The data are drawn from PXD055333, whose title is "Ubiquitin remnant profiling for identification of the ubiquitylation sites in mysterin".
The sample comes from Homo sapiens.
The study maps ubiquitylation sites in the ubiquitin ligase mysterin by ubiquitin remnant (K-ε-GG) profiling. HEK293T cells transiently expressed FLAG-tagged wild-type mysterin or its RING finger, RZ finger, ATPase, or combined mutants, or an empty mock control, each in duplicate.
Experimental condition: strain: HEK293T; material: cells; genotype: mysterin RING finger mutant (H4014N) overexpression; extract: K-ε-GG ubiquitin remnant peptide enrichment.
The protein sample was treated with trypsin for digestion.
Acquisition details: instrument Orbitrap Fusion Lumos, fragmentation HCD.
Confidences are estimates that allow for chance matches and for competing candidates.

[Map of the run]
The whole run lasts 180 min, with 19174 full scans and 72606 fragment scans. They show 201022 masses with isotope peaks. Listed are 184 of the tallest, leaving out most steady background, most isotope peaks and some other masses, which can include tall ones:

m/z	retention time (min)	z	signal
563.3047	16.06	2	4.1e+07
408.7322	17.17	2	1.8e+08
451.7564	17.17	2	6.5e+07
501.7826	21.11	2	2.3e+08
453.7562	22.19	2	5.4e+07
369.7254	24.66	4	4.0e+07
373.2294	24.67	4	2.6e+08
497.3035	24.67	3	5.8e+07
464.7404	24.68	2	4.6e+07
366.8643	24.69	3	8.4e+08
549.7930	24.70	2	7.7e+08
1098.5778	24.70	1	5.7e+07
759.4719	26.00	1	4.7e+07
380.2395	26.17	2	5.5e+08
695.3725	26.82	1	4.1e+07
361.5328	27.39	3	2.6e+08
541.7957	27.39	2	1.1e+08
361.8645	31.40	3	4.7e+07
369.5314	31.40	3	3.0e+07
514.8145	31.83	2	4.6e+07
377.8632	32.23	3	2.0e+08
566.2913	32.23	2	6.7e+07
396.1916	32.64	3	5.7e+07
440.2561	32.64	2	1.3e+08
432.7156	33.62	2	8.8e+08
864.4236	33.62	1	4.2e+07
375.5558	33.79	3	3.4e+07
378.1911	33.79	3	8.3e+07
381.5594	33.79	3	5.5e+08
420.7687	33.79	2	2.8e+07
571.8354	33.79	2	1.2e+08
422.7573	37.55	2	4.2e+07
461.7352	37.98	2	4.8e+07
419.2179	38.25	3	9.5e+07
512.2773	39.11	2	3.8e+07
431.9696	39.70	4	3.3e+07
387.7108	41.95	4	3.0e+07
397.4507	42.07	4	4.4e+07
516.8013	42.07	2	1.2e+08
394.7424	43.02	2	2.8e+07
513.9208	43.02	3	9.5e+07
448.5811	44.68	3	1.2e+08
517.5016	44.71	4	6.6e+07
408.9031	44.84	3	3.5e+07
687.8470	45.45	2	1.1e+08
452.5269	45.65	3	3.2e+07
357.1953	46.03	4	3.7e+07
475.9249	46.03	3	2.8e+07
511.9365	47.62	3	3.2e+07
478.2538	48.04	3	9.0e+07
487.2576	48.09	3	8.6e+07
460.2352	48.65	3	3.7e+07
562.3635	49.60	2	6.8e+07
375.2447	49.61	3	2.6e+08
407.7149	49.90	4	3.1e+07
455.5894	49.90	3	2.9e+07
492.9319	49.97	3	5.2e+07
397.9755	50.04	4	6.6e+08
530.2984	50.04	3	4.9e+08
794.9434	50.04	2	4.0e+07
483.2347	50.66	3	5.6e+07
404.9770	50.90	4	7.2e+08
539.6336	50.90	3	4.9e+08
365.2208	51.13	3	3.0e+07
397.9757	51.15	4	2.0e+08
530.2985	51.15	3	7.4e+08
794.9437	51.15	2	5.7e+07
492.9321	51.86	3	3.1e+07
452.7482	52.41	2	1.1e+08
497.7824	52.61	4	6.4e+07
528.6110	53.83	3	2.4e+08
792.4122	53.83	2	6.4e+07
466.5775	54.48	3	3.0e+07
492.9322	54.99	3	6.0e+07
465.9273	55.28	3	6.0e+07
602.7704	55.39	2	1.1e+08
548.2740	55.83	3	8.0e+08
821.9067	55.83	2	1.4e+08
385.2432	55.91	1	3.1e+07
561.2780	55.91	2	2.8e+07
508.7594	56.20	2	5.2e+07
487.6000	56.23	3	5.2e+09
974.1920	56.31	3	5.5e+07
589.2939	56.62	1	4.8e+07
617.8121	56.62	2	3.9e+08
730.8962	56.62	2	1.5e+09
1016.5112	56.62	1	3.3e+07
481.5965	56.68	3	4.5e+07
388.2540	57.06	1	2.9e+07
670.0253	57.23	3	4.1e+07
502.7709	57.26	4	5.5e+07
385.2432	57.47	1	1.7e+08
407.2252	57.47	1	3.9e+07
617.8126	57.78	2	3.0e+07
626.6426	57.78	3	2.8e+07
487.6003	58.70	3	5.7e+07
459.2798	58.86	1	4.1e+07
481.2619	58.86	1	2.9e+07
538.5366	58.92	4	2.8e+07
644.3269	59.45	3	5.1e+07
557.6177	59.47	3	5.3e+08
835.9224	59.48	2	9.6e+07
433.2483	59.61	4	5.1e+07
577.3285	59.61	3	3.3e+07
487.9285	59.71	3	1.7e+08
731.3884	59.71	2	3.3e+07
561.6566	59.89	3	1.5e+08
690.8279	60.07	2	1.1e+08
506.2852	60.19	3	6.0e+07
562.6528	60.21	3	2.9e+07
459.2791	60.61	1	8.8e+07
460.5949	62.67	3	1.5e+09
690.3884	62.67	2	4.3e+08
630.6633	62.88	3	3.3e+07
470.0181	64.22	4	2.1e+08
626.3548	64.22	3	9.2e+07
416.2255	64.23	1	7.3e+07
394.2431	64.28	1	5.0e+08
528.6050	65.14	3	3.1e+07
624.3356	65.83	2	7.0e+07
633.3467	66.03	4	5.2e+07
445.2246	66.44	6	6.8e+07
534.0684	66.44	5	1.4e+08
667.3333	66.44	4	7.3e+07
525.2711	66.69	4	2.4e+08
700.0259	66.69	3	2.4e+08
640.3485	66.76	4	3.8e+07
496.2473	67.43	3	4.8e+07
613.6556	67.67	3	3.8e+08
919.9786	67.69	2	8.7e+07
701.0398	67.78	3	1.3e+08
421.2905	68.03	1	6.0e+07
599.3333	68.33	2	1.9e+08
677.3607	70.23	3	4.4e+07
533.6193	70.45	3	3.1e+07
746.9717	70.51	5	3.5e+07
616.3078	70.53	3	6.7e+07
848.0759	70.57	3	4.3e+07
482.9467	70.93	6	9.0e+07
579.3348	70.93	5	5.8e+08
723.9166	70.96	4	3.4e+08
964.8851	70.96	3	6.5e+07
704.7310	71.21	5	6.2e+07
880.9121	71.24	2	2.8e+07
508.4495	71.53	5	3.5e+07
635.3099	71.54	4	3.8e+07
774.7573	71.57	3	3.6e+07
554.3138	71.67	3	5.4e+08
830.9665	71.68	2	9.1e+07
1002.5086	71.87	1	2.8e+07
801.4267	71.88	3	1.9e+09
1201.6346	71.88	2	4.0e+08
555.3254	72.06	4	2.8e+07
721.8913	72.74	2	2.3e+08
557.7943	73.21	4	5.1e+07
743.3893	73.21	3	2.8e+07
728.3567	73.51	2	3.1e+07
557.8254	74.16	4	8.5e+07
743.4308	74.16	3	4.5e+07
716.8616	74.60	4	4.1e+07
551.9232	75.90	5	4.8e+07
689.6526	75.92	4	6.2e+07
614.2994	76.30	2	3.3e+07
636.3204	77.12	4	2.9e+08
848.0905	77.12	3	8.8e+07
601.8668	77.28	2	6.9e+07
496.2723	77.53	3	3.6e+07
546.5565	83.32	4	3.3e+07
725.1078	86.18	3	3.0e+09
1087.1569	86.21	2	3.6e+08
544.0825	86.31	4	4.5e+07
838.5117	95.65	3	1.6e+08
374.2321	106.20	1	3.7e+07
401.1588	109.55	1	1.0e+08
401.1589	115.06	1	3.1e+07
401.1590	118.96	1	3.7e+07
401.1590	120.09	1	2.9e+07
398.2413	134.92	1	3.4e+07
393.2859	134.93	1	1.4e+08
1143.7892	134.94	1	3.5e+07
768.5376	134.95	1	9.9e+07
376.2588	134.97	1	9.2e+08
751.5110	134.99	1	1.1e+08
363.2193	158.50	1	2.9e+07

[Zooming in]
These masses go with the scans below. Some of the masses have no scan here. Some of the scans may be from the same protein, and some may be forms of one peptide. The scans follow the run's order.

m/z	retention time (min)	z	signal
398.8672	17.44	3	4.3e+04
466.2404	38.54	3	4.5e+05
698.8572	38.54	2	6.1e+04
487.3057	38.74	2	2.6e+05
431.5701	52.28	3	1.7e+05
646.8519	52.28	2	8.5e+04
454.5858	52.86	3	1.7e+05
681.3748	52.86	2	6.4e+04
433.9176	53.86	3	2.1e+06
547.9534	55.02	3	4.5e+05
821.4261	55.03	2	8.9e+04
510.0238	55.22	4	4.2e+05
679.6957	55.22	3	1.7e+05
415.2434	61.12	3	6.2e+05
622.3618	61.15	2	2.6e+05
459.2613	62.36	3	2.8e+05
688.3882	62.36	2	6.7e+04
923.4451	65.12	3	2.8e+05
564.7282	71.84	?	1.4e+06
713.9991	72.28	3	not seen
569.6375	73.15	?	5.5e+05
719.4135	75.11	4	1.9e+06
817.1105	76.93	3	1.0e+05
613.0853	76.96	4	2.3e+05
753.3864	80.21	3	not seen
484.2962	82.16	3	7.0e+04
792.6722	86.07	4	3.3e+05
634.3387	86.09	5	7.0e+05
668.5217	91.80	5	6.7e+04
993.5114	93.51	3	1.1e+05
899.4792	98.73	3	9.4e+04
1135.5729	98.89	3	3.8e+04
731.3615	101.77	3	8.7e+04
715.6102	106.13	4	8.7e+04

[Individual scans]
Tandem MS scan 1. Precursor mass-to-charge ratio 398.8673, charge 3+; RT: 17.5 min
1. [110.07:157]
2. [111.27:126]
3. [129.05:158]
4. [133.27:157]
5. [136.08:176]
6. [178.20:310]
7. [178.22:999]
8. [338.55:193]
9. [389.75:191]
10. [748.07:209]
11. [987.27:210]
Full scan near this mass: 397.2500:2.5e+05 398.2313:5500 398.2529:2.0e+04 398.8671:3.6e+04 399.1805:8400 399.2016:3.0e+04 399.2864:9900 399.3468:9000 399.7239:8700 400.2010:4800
Peak identities: 136.08 -> Imm-Y
Peptide call: AQANEQRYSK, unlikely, 35%
Source protein: Huntingtin-interacting protein 1 (HIP1, O00291), if the peptide is right

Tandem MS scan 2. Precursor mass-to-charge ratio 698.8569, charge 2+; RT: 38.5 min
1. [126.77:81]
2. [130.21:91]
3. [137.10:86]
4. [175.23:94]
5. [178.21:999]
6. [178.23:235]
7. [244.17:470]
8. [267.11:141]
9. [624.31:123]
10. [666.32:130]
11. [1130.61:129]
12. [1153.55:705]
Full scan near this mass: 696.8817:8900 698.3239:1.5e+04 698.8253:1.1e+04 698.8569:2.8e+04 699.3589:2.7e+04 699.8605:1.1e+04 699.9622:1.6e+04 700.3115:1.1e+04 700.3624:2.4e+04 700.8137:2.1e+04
Peak identities: 244.17 -> y2, 1130.61 -> y9, 267.11 -> b2, 1153.55 -> b9
Peptide call: HELDSK(gg)TIDPK, possible, 60%
Source protein: RNA-binding protein Musashi homolog 1 (MSI1, O43347) (or a close relative), if the peptide is right

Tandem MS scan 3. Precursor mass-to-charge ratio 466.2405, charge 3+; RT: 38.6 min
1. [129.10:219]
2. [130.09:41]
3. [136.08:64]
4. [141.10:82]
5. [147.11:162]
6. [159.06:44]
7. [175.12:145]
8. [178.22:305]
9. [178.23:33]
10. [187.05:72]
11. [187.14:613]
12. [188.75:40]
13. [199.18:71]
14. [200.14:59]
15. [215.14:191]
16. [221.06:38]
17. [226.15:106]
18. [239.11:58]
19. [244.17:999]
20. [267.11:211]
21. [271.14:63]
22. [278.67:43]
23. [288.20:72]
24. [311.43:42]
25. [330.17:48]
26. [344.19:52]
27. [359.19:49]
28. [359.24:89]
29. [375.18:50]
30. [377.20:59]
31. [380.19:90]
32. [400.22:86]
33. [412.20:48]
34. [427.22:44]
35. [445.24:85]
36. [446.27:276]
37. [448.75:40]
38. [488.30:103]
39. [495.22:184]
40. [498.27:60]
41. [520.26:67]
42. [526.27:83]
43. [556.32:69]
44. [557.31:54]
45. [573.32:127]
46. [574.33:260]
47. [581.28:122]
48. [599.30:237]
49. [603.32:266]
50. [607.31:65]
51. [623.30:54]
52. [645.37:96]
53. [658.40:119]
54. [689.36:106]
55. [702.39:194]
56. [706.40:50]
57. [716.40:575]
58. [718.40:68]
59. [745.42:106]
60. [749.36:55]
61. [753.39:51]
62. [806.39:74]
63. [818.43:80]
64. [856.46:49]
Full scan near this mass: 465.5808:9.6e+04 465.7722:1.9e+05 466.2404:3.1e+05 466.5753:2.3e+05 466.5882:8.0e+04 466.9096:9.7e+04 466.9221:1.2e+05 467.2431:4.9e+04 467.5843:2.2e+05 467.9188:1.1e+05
Peak identities: 147.11 -> y1, 244.17 -> y2, 359.19 -> y3, 573.32 -> y5, 267.11 -> b2, 380.19 -> b3, 495.22 -> b4, 129.10 -> y1-H2O, 130.09 -> y1-NH3, 226.15 -> y2-H2O, 806.39 -> b6-H2O, 239.11 -> a2, 330.17 -> internal TID, 427.22 -> internal TIDP
Peptide call: HELDSK(gg)TIDPK, confident, 99%
Source protein: RNA-binding protein Musashi homolog 1 (MSI1, O43347) (or a close relative)

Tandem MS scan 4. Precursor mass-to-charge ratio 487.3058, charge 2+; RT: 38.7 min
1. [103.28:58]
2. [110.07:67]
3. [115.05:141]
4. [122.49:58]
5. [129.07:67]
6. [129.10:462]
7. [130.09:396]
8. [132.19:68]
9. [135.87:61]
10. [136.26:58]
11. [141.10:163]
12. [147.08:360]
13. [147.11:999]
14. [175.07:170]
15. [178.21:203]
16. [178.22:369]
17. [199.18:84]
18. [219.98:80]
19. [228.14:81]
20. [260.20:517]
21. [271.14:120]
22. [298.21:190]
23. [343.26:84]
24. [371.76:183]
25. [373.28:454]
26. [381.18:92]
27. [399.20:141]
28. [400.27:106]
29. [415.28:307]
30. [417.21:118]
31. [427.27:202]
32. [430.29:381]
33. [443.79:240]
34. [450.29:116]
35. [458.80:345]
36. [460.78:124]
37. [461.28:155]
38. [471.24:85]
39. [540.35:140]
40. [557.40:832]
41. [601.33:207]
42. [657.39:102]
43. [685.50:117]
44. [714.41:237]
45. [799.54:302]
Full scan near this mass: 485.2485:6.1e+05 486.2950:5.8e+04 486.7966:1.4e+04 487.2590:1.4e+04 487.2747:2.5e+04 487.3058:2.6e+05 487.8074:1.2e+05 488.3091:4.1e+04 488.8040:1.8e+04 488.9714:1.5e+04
Peak identities: 147.11 -> y1, 260.20 -> y2, 373.28 -> y3, 557.40 -> y5, 799.54 -> y6, 400.27 -> y6^2, 443.79 -> y7^2, 175.07 -> b2, 417.21 -> b3, 601.33 -> b5, 714.41 -> b6, 129.10 -> y1-H2O, 130.09 -> y1-NH3, 399.20 -> b3-H2O, 147.08 -> a2, 298.21 -> internal AIL, 427.27 -> internal K(gg)AI, 540.35 -> internal K(gg)AIL
Peptide call: SSK(gg)AILIK, confident, 99%
Source protein: Zinc finger MYM-type protein 1 (ZMYM1, Q5SVZ6)

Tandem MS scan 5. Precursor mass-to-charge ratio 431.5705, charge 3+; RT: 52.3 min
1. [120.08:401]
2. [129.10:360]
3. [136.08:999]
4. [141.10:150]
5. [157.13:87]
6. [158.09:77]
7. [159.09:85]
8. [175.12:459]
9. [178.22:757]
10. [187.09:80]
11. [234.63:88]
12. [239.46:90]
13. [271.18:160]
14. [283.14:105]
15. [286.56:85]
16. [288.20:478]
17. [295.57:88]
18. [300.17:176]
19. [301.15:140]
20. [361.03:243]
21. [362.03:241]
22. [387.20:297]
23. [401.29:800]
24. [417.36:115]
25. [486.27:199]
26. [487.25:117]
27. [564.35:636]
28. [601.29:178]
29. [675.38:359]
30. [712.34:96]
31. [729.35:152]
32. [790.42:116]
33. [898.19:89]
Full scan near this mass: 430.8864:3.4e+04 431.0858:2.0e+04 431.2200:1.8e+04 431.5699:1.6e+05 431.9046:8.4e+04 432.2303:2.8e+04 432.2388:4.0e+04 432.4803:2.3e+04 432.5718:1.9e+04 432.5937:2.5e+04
Peak identities: 175.12 -> y1, 288.20 -> y2, 401.29 -> y3, 564.35 -> y4, 300.17 -> b2, 387.20 -> b3, 486.27 -> b4, 601.29 -> b5, 301.15 -> b5^2, 729.35 -> b6, 158.09 -> y1-NH3, 271.18 -> y2-NH3, 675.38 -> y5-NH3, 790.42 -> y6-NH3, 283.14 -> b2-NH3, 234.63 -> b4-H2O^2, 712.34 -> b6-NH3, 136.08 -> Imm-Y
Peptide call: K(gg)GSVDQYLLR, confident, 99%
Source protein: E3 ubiquitin-protein ligase RNF169 (RNF169, Q8NCN4)

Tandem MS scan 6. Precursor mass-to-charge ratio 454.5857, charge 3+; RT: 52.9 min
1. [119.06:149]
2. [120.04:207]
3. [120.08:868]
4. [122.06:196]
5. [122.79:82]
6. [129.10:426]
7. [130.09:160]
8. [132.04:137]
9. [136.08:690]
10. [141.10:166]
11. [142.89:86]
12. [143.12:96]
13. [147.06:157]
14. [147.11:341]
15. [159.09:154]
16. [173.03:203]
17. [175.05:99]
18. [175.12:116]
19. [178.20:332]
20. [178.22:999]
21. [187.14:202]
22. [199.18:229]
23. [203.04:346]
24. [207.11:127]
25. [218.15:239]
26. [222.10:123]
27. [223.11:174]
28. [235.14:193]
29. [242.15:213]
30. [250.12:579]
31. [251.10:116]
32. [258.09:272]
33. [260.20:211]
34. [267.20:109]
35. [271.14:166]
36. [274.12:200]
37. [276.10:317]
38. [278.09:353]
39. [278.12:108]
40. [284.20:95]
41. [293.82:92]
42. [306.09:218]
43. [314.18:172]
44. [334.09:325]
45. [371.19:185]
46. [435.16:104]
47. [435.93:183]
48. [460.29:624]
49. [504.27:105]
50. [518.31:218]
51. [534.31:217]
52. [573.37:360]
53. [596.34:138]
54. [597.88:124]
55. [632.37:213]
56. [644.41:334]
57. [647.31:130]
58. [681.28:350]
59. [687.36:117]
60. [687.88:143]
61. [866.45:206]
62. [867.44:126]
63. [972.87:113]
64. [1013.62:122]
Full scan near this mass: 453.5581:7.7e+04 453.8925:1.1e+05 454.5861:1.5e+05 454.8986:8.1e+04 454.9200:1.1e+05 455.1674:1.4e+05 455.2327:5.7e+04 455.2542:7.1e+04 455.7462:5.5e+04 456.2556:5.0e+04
Peak identities: 147.11 -> y1, 218.15 -> y2, 460.29 -> y3, 573.37 -> y4, 644.41 -> y5, 242.15 -> b2, 371.19 -> b3, 647.31 -> b5, 129.10 -> y1-H2O, 130.09 -> y1-NH3, 120.08 -> Imm-F
Peptide call: IQEFEAALK(gg)AK, confident, 99%
Source protein: Pericentrin (PCNT, O95613)

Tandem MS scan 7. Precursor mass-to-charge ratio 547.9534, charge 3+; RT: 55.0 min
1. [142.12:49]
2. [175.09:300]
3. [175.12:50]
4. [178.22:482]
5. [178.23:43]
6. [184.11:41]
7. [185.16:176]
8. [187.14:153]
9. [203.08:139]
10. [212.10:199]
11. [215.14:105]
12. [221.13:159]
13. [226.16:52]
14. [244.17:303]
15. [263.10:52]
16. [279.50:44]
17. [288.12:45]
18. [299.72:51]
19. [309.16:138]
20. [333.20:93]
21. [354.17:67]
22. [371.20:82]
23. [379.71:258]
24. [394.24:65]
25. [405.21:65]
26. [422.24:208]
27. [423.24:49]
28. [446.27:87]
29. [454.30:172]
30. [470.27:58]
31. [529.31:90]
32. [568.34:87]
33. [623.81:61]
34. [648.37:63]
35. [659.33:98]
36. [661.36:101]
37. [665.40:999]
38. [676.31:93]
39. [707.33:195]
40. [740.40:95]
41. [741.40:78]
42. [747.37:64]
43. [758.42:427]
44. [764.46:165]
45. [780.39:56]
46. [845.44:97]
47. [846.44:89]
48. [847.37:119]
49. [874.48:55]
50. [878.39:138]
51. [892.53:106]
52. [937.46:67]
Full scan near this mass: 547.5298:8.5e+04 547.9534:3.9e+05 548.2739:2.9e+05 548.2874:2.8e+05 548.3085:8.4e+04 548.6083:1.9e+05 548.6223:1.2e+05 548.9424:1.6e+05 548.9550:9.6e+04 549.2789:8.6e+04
Peak identities: 244.17 -> y2, 454.30 -> y4, 568.34 -> y5, 665.40 -> y6, 333.20 -> y6^2, 764.46 -> y7, 892.53 -> y8, 203.08 -> b2, 878.39 -> b7, 226.16 -> y2-H2O, 648.37 -> y6-NH3, 175.09 -> a2, 309.16 -> internal PNP, 422.24 -> internal PNPL
Peptide call: MASSMK(gg)QVPNPLPK, confident, 99%
Source protein: Huntingtin-interacting protein 1 (HIP1, O00291)

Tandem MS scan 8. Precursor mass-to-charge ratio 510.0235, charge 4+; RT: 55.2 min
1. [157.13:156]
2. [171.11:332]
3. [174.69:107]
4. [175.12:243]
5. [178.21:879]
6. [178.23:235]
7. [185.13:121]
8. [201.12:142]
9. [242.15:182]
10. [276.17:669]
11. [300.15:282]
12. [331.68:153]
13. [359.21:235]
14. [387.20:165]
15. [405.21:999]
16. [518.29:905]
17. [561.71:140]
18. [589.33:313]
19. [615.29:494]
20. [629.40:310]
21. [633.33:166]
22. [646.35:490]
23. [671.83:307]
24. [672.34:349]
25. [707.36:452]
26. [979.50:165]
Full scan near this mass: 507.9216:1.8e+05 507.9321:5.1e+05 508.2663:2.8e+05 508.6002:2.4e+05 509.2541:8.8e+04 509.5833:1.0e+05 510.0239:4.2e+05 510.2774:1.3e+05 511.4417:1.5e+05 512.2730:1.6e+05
Peak identities: 175.12 -> y1, 276.17 -> y2, 405.21 -> y3, 518.29 -> y4, 589.33 -> y5, 646.35 -> y6, 171.11 -> b2, 300.15 -> b3, 387.20 -> y3-H2O, 157.13 -> internal AL-CO, 185.13 -> internal AL, 242.15 -> internal LQ
Peptide call: VAELQTK(gg)HAADLGALETR, probable, 90%
Source protein: Pericentrin (PCNT, O95613)

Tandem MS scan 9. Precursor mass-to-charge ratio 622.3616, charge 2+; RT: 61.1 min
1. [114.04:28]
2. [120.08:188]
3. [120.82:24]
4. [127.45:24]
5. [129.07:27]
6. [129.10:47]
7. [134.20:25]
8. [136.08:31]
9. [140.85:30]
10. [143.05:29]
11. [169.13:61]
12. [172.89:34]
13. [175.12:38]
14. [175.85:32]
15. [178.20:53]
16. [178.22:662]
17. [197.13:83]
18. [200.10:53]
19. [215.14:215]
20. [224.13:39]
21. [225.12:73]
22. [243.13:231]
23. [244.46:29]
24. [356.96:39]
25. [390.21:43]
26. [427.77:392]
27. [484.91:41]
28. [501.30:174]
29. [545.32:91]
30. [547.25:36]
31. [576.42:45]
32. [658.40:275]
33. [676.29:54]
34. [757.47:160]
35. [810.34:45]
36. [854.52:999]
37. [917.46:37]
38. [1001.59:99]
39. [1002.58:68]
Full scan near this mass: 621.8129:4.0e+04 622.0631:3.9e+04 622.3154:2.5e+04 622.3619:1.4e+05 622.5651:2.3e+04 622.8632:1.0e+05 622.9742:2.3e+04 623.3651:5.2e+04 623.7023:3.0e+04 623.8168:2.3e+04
Peak identities: 175.12 -> y1, 545.32 -> y3, 658.40 -> y4, 757.47 -> y5, 854.52 -> y6, 427.77 -> y6^2, 1001.59 -> y7, 501.30 -> y7^2, 243.13 -> b2, 390.21 -> b3, 225.12 -> b2-H2O, 215.14 -> a2, 169.13 -> internal PV-CO, 197.13 -> internal PV, 120.08 -> Imm-F
Peptide call: ELFPVLQK(gg)R, confident, 99%
Source protein: Integrator complex assembly factor BRAT1 (BRAT1, Q6PJG6)

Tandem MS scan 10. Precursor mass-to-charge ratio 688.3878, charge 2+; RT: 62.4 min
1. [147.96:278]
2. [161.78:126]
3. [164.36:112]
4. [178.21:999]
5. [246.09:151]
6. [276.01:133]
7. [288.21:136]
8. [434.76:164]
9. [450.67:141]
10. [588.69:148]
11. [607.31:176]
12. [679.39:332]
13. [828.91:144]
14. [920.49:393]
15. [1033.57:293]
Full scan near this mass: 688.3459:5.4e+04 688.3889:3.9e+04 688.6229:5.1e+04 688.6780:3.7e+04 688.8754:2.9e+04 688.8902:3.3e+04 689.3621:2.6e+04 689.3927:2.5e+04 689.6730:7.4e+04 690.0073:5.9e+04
Peak identities: 288.21 -> y2, 920.49 -> y6, 1033.57 -> y7, 679.39 -> precursor-H2O^2
Peptide call: QTIINK(gg)FELR, probable, 90%
Source protein: Pericentrin (PCNT, O95613)

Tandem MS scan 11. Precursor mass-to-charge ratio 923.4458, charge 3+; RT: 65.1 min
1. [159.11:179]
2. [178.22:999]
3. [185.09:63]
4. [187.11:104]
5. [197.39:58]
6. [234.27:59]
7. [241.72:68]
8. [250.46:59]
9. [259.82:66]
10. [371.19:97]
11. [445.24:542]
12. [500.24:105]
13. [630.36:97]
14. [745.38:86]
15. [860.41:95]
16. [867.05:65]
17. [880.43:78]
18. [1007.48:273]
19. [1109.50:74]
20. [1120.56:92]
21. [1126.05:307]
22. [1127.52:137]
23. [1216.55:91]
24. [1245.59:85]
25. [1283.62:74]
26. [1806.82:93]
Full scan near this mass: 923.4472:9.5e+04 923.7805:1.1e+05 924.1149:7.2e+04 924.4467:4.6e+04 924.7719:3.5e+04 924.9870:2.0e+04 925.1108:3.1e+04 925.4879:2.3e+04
Peak identities: 445.24 -> y4, 745.38 -> y7, 860.41 -> y8, 1007.48 -> y9, 1120.56 -> y10, 1126.05 -> y20^2, 187.11 -> b2, 371.19 -> b4-H2O, 500.24 -> b5-H2O, 1245.59 -> b23-H2O^2, 159.11 -> a2, 185.09 -> internal PS
Peptide call: SVTTEPSSLK(gg)SSDTNIFDSNVPSNK, probable, 90%
Source protein: Zinc finger CCCH domain-containing protein 14 (ZC3H14, Q6PJT7)

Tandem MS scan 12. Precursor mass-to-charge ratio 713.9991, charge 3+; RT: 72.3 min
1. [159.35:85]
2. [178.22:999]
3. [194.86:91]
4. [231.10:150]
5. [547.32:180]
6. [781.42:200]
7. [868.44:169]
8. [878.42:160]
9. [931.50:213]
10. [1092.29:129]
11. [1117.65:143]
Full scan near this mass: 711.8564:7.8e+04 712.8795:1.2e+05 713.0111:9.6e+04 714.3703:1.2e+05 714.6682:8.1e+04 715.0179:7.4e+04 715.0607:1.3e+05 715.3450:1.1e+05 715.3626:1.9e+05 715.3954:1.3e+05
Peak identities: 547.32 -> y4, 781.42 -> y6, 868.44 -> y7, 231.10 -> b2
Peptide call: TELFC(cam)SINC(cam)FSAYSK(gg)AK, probable, 85%
Source protein: Zinc finger MYM-type protein 1 (ZMYM1, Q5SVZ6)

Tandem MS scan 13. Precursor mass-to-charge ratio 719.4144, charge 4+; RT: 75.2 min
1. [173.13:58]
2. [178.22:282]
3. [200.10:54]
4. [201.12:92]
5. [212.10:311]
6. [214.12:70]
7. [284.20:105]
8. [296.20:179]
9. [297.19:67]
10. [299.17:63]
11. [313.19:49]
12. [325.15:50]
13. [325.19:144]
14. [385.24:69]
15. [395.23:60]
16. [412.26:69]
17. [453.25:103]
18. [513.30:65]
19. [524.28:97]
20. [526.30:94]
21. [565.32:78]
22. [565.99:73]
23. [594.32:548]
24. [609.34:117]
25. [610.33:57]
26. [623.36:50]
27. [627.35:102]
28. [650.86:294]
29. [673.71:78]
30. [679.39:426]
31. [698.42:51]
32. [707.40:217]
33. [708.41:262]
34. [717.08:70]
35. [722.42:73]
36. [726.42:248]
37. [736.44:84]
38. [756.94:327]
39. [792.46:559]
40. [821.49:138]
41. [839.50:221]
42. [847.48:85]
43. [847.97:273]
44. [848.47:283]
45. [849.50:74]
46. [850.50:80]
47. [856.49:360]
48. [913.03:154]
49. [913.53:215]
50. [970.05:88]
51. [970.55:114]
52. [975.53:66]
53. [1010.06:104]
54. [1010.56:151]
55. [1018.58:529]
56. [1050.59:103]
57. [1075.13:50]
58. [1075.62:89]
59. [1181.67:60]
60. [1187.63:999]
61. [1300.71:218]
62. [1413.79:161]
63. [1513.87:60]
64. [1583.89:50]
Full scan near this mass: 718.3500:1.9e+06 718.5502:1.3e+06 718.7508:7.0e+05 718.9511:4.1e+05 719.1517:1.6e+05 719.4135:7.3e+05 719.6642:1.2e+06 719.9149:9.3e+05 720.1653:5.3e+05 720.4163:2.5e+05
Peak identities: nothing assigned
Peptide call: unassigned

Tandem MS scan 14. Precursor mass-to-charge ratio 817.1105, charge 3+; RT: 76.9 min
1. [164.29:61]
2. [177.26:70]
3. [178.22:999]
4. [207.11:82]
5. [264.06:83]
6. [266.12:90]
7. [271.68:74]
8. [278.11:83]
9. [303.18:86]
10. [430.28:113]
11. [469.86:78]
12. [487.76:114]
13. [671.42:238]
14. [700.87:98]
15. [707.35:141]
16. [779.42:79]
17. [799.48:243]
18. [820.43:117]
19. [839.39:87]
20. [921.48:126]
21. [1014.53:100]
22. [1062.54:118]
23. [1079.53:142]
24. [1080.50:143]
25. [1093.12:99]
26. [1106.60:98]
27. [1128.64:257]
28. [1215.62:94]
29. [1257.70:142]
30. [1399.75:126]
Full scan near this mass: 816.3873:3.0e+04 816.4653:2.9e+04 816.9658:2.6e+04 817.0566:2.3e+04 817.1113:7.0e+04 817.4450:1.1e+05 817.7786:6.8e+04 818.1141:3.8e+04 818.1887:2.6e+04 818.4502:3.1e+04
Peak identities: 430.28 -> y4, 671.42 -> y7, 799.48 -> y8, 1128.64 -> y10, 1257.70 -> y11, 266.12 -> b2, 707.35 -> b7, 820.43 -> b8, 921.48 -> b9, 487.76 -> b10-H2O^2, 1062.54 -> b11-NH3
Peptide call: HQAALGELTASLESK(gg)QGALLAAR, probable, 90%
Source protein: Pericentrin (PCNT, O95613)

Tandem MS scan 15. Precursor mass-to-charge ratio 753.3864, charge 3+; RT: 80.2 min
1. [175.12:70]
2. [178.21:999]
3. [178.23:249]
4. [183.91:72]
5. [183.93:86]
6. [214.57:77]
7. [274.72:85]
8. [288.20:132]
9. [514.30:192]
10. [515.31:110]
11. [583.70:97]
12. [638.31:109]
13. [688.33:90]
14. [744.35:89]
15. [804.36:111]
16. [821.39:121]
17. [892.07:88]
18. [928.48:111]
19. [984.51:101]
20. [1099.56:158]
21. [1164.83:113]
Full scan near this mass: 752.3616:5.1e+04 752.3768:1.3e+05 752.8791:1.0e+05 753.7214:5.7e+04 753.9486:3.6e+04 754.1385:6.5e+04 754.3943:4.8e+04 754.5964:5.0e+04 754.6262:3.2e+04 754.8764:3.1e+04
Peak identities: 175.12 -> y1, 288.20 -> y2, 514.30 -> y4, 1099.56 -> y9, 804.36 -> b6
Peptide call: HVQEFYK(gg)LDEDIIPELR, probable, 90%
Source protein: Zinc finger MYM-type protein 1 (ZMYM1, Q5SVZ6)

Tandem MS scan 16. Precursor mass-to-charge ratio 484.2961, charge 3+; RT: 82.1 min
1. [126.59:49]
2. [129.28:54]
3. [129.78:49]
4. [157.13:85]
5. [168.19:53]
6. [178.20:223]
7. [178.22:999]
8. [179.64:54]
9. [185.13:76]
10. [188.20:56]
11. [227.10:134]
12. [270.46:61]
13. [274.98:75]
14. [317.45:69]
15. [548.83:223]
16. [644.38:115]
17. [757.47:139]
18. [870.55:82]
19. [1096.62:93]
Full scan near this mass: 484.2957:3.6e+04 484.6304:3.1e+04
Peak identities: 644.38 -> y4, 757.47 -> y5, 870.55 -> y6, 548.83 -> y8^2, 185.13 -> b2, 157.13 -> a2
Peptide call: LAGIPELLNK(gg)LR, probable, 90%
Source protein: Ankyrin repeat domain-containing protein 13D (ANKRD13D, Q6ZTN6)

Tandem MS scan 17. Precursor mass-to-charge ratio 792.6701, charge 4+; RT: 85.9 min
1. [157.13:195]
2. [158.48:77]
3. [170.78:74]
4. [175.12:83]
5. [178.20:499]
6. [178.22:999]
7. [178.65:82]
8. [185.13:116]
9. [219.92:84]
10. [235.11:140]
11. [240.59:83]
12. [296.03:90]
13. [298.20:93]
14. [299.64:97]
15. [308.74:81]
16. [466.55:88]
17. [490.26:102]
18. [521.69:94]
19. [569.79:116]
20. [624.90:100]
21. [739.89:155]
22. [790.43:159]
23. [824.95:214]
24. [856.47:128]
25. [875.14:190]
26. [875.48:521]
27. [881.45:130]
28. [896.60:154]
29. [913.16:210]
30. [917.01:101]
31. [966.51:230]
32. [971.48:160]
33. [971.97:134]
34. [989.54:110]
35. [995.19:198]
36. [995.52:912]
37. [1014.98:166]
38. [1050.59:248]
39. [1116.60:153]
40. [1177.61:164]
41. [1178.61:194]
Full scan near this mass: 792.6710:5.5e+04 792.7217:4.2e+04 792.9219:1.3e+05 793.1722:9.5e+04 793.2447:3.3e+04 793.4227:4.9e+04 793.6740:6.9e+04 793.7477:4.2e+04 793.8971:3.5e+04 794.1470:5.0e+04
Peak identities: 175.12 -> y1, 881.45 -> y7, 739.89 -> y11^2, 824.95 -> y13^2, 917.01 -> y15^2, 1050.59 -> y18^2, 875.14 -> y23^3, 995.19 -> y26^3, 185.13 -> b2, 157.13 -> a2, 875.48 -> y23^3 isotope
Peptide call: ALSC(cam)LGPTHMGPLALGILK(gg)LEHC(cam)PQALR, probable, 90%
Source protein: Integrator complex assembly factor BRAT1 (BRAT1, Q6PJG6)

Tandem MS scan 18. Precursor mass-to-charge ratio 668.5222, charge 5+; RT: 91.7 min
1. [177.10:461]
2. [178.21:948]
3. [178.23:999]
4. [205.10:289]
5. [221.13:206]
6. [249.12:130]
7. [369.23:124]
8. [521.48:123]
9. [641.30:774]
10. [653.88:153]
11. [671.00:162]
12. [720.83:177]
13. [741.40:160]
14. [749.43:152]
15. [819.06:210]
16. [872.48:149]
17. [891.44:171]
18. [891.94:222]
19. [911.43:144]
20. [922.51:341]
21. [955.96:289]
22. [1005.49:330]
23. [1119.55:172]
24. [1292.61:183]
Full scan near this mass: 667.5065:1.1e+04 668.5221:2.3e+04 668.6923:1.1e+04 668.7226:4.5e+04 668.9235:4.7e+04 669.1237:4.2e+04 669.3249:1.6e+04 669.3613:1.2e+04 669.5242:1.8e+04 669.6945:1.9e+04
Peak identities: 891.44 -> y13^2, 955.96 -> y14^2, 1005.49 -> y15^2, 1119.55 -> y17^2, 205.10 -> b2, 177.10 -> a2, 891.94 -> y13^2 isotope
Peptide call: GFGFVTFESEDIVEK(gg)VC(cam)EIHFHEINNK, possible, 55%
Source protein: RNA-binding protein Musashi homolog 1 (MSI1, O43347), if the peptide is right

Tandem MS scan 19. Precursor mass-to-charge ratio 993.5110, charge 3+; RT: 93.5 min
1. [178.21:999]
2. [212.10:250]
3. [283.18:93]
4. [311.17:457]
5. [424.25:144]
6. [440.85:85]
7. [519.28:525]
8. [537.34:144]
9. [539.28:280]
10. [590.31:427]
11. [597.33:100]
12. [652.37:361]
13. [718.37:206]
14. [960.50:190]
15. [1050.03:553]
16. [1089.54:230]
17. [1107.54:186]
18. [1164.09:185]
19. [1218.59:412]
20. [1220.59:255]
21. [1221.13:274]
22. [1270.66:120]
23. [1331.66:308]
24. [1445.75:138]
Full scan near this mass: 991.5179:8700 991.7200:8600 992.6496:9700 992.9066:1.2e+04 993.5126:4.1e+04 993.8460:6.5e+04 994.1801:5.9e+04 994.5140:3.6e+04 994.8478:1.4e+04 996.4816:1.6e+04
Peak identities: 519.28 -> y5, 590.31 -> y6, 718.37 -> y7, 960.50 -> y9, 1089.54 -> y10, 1218.59 -> y11, 1331.66 -> y12, 1050.03 -> y18^2, 1107.54 -> y19^2, 1164.09 -> y20^2, 539.28 -> b5, 652.37 -> b6, 212.10 -> internal PN, 311.17 -> internal PNV, 424.25 -> internal PNVL
Peptide call: IDPNVLLDPADEK(gg)LLEEEIQAPTSSK, probable, 90%
Source protein: RNA polymerase II-associated factor 1 homolog (PAF1, Q8N7H5)

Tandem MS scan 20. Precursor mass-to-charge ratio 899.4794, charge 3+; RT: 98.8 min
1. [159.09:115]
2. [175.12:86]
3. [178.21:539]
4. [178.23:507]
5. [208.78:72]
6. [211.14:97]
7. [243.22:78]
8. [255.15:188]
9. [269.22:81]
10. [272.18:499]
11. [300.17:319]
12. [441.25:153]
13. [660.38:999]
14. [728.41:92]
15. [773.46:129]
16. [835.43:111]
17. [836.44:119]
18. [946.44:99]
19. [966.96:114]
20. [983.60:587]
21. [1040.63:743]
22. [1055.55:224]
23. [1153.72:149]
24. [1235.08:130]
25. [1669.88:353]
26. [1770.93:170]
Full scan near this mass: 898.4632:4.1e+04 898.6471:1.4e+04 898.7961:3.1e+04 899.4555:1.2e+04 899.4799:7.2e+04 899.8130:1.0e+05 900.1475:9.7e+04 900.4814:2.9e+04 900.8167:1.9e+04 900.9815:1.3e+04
Peak identities: 175.12 -> y1, 660.38 -> y5, 773.46 -> y6, 983.60 -> y8, 1040.63 -> y9, 1153.72 -> y10, 1669.88 -> y15, 835.43 -> y15^2, 1770.93 -> y16, 1055.55 -> y18^2, 300.17 -> b2, 272.18 -> a2, 211.14 -> internal PL, 441.25 -> internal PK(gg)T, 159.09 -> Imm-W
Peptide call: WLLSSPK(gg)TPGC(cam)SDLGPLIPQFLR, probable, 90%
Source protein: Integrator complex assembly factor BRAT1 (BRAT1, Q6PJG6)

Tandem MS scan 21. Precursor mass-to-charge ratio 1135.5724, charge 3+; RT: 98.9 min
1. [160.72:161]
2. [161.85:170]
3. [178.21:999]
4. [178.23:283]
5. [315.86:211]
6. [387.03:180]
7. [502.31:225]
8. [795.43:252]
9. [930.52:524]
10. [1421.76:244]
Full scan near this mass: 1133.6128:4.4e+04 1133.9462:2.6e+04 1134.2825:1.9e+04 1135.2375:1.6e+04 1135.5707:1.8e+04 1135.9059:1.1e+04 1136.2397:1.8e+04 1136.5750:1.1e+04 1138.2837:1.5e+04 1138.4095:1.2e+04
Peak identities: 795.43 -> y7, 1421.76 -> y13, 930.52 -> y16^2
Peptide call: IMDHVEESLC(cam)SAATPK(gg)VTQALNVLTTTFGR as its M+1 isotope, possible, 60%
Source protein: Integrator complex assembly factor BRAT1 (BRAT1, Q6PJG6), if the peptide is right

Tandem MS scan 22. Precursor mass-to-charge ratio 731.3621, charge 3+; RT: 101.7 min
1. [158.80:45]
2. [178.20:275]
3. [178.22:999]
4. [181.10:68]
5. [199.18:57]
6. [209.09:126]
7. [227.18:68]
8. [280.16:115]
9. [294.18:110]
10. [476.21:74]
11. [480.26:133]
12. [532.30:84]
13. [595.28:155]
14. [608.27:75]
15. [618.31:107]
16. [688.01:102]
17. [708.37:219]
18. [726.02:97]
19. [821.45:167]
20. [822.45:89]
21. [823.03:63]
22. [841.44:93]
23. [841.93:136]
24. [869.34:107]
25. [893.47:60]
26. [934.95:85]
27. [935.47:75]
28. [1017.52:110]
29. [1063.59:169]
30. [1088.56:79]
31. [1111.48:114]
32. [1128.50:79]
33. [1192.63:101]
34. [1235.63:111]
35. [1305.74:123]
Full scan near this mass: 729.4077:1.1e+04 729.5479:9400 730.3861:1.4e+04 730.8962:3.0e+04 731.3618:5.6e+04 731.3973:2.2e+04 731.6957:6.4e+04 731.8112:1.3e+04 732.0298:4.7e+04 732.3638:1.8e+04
Peak identities: 294.18 -> y2, 480.26 -> y3, 595.28 -> y4, 708.37 -> y5, 821.45 -> y6, 1063.59 -> y7, 532.30 -> y7^2, 1192.63 -> y8, 1305.74 -> y9, 209.09 -> b2-NH3, 608.27 -> b6-H2O, 869.34 -> b8-H2O, 1111.48 -> b10-H2O
Peptide call: QPVADDTC(cam)LEK(gg)LLDWFK, confident, 99%
Source protein: Integrator complex assembly factor BRAT1 (BRAT1, Q6PJG6)

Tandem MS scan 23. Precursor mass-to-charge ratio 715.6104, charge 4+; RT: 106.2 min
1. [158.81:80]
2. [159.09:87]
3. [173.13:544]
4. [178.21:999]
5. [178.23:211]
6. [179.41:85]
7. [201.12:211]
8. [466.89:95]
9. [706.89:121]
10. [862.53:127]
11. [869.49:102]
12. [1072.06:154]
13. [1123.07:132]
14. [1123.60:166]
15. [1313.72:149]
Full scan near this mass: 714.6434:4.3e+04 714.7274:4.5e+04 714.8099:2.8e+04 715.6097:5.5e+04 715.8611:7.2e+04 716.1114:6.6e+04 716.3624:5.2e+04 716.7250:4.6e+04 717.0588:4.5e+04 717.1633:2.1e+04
Peak identities: 1313.72 -> y11, 706.89 -> y12^2, 1072.06 -> y18^2, 201.12 -> b2, 173.13 -> a2, 159.09 -> Imm-W
Peptide call: TVNDWTSSNEK(gg)AVMSLLHTLEELK, possible, 60%
Source protein: Pericentrin (PCNT, O95613), if the peptide is right

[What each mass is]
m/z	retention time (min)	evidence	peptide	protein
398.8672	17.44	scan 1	AQANEQRYSK (only a guess)	HIP1, if the peptide is right
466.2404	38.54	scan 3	HELDSK(gg)TIDPK	MSI1 (or a close relative)
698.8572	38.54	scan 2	HELDSK(gg)TIDPK (uncertain)	MSI1 (or a close relative), if the peptide is right
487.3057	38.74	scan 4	SSK(gg)AILIK	ZMYM1
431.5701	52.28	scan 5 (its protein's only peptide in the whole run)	K(gg)GSVDQYLLR	RNF169 (rests on one peptide)
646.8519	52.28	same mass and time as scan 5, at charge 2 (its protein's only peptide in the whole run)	K(gg)GSVDQYLLR	RNF169 (rests on one peptide)
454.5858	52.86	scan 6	IQEFEAALK(gg)AK	PCNT
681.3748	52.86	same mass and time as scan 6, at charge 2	IQEFEAALK(gg)AK	PCNT
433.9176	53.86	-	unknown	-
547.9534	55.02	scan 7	MASSMK(gg)QVPNPLPK	HIP1
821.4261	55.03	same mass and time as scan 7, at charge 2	MASSMK(gg)QVPNPLPK	HIP1
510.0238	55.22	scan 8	VAELQTK(gg)HAADLGALETR	PCNT
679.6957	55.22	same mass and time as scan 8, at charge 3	VAELQTK(gg)HAADLGALETR	PCNT
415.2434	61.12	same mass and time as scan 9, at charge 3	ELFPVLQK(gg)R	BRAT1
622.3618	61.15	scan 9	ELFPVLQK(gg)R	BRAT1
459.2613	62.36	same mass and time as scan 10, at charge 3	QTIINK(gg)FELR	PCNT
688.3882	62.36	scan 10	QTIINK(gg)FELR	PCNT
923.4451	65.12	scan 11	SVTTEPSSLK(gg)SSDTNIFDSNVPSNK	ZC3H14
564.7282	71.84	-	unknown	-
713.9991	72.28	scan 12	TELFC(cam)SINC(cam)FSAYSK(gg)AK	ZMYM1
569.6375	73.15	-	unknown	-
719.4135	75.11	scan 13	unknown	-
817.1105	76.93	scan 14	HQAALGELTASLESK(gg)QGALLAAR	PCNT
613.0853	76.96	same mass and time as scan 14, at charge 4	HQAALGELTASLESK(gg)QGALLAAR	PCNT
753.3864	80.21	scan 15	HVQEFYK(gg)LDEDIIPELR	ZMYM1
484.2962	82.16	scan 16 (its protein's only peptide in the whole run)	LAGIPELLNK(gg)LR	ANKRD13D (rests on one peptide)
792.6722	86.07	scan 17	ALSC(cam)LGPTHMGPLALGILK(gg)LEHC(cam)PQALR	BRAT1
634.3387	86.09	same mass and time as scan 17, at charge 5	ALSC(cam)LGPTHMGPLALGILK(gg)LEHC(cam)PQALR	BRAT1
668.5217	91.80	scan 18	GFGFVTFESEDIVEK(gg)VC(cam)EIHFHEINNK (uncertain)	MSI1, if the peptide is right
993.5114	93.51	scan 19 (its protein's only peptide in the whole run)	IDPNVLLDPADEK(gg)LLEEEIQAPTSSK	PAF1 (rests on one peptide)
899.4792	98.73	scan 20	WLLSSPK(gg)TPGC(cam)SDLGPLIPQFLR	BRAT1
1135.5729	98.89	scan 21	IMDHVEESLC(cam)SAATPK(gg)VTQALNVLTTTFGR as its M+1 isotope (uncertain)	BRAT1, if the peptide is right
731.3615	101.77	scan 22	QPVADDTC(cam)LEK(gg)LLDWFK	BRAT1
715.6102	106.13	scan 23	TVNDWTSSNEK(gg)AVMSLLHTLEELK (uncertain)	PCNT, if the peptide is right

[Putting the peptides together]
- Scans 4, 12 and 15: 3 peptides of Zinc finger MYM-type protein 1 (ZMYM1, Q5SVZ6). These scans cover residues 299-315, 669-676 and 1012-1028 of its 1142 residues.
- Scans 6, 8, 10 and 14: 4 peptides of Pericentrin (PCNT, O95613). These scans cover residues 783-792, 923-963 and 1856-1866 of its 3336 residues. Scan 23 may belong here too.
- Scans 9, 17, 20 and 22: 4 peptides of Integrator complex assembly factor BRAT1 (BRAT1, Q6PJG6). These scans cover residues 21-37, 286-313 and 477-508 of its 821 residues. Scan 21 may belong here too.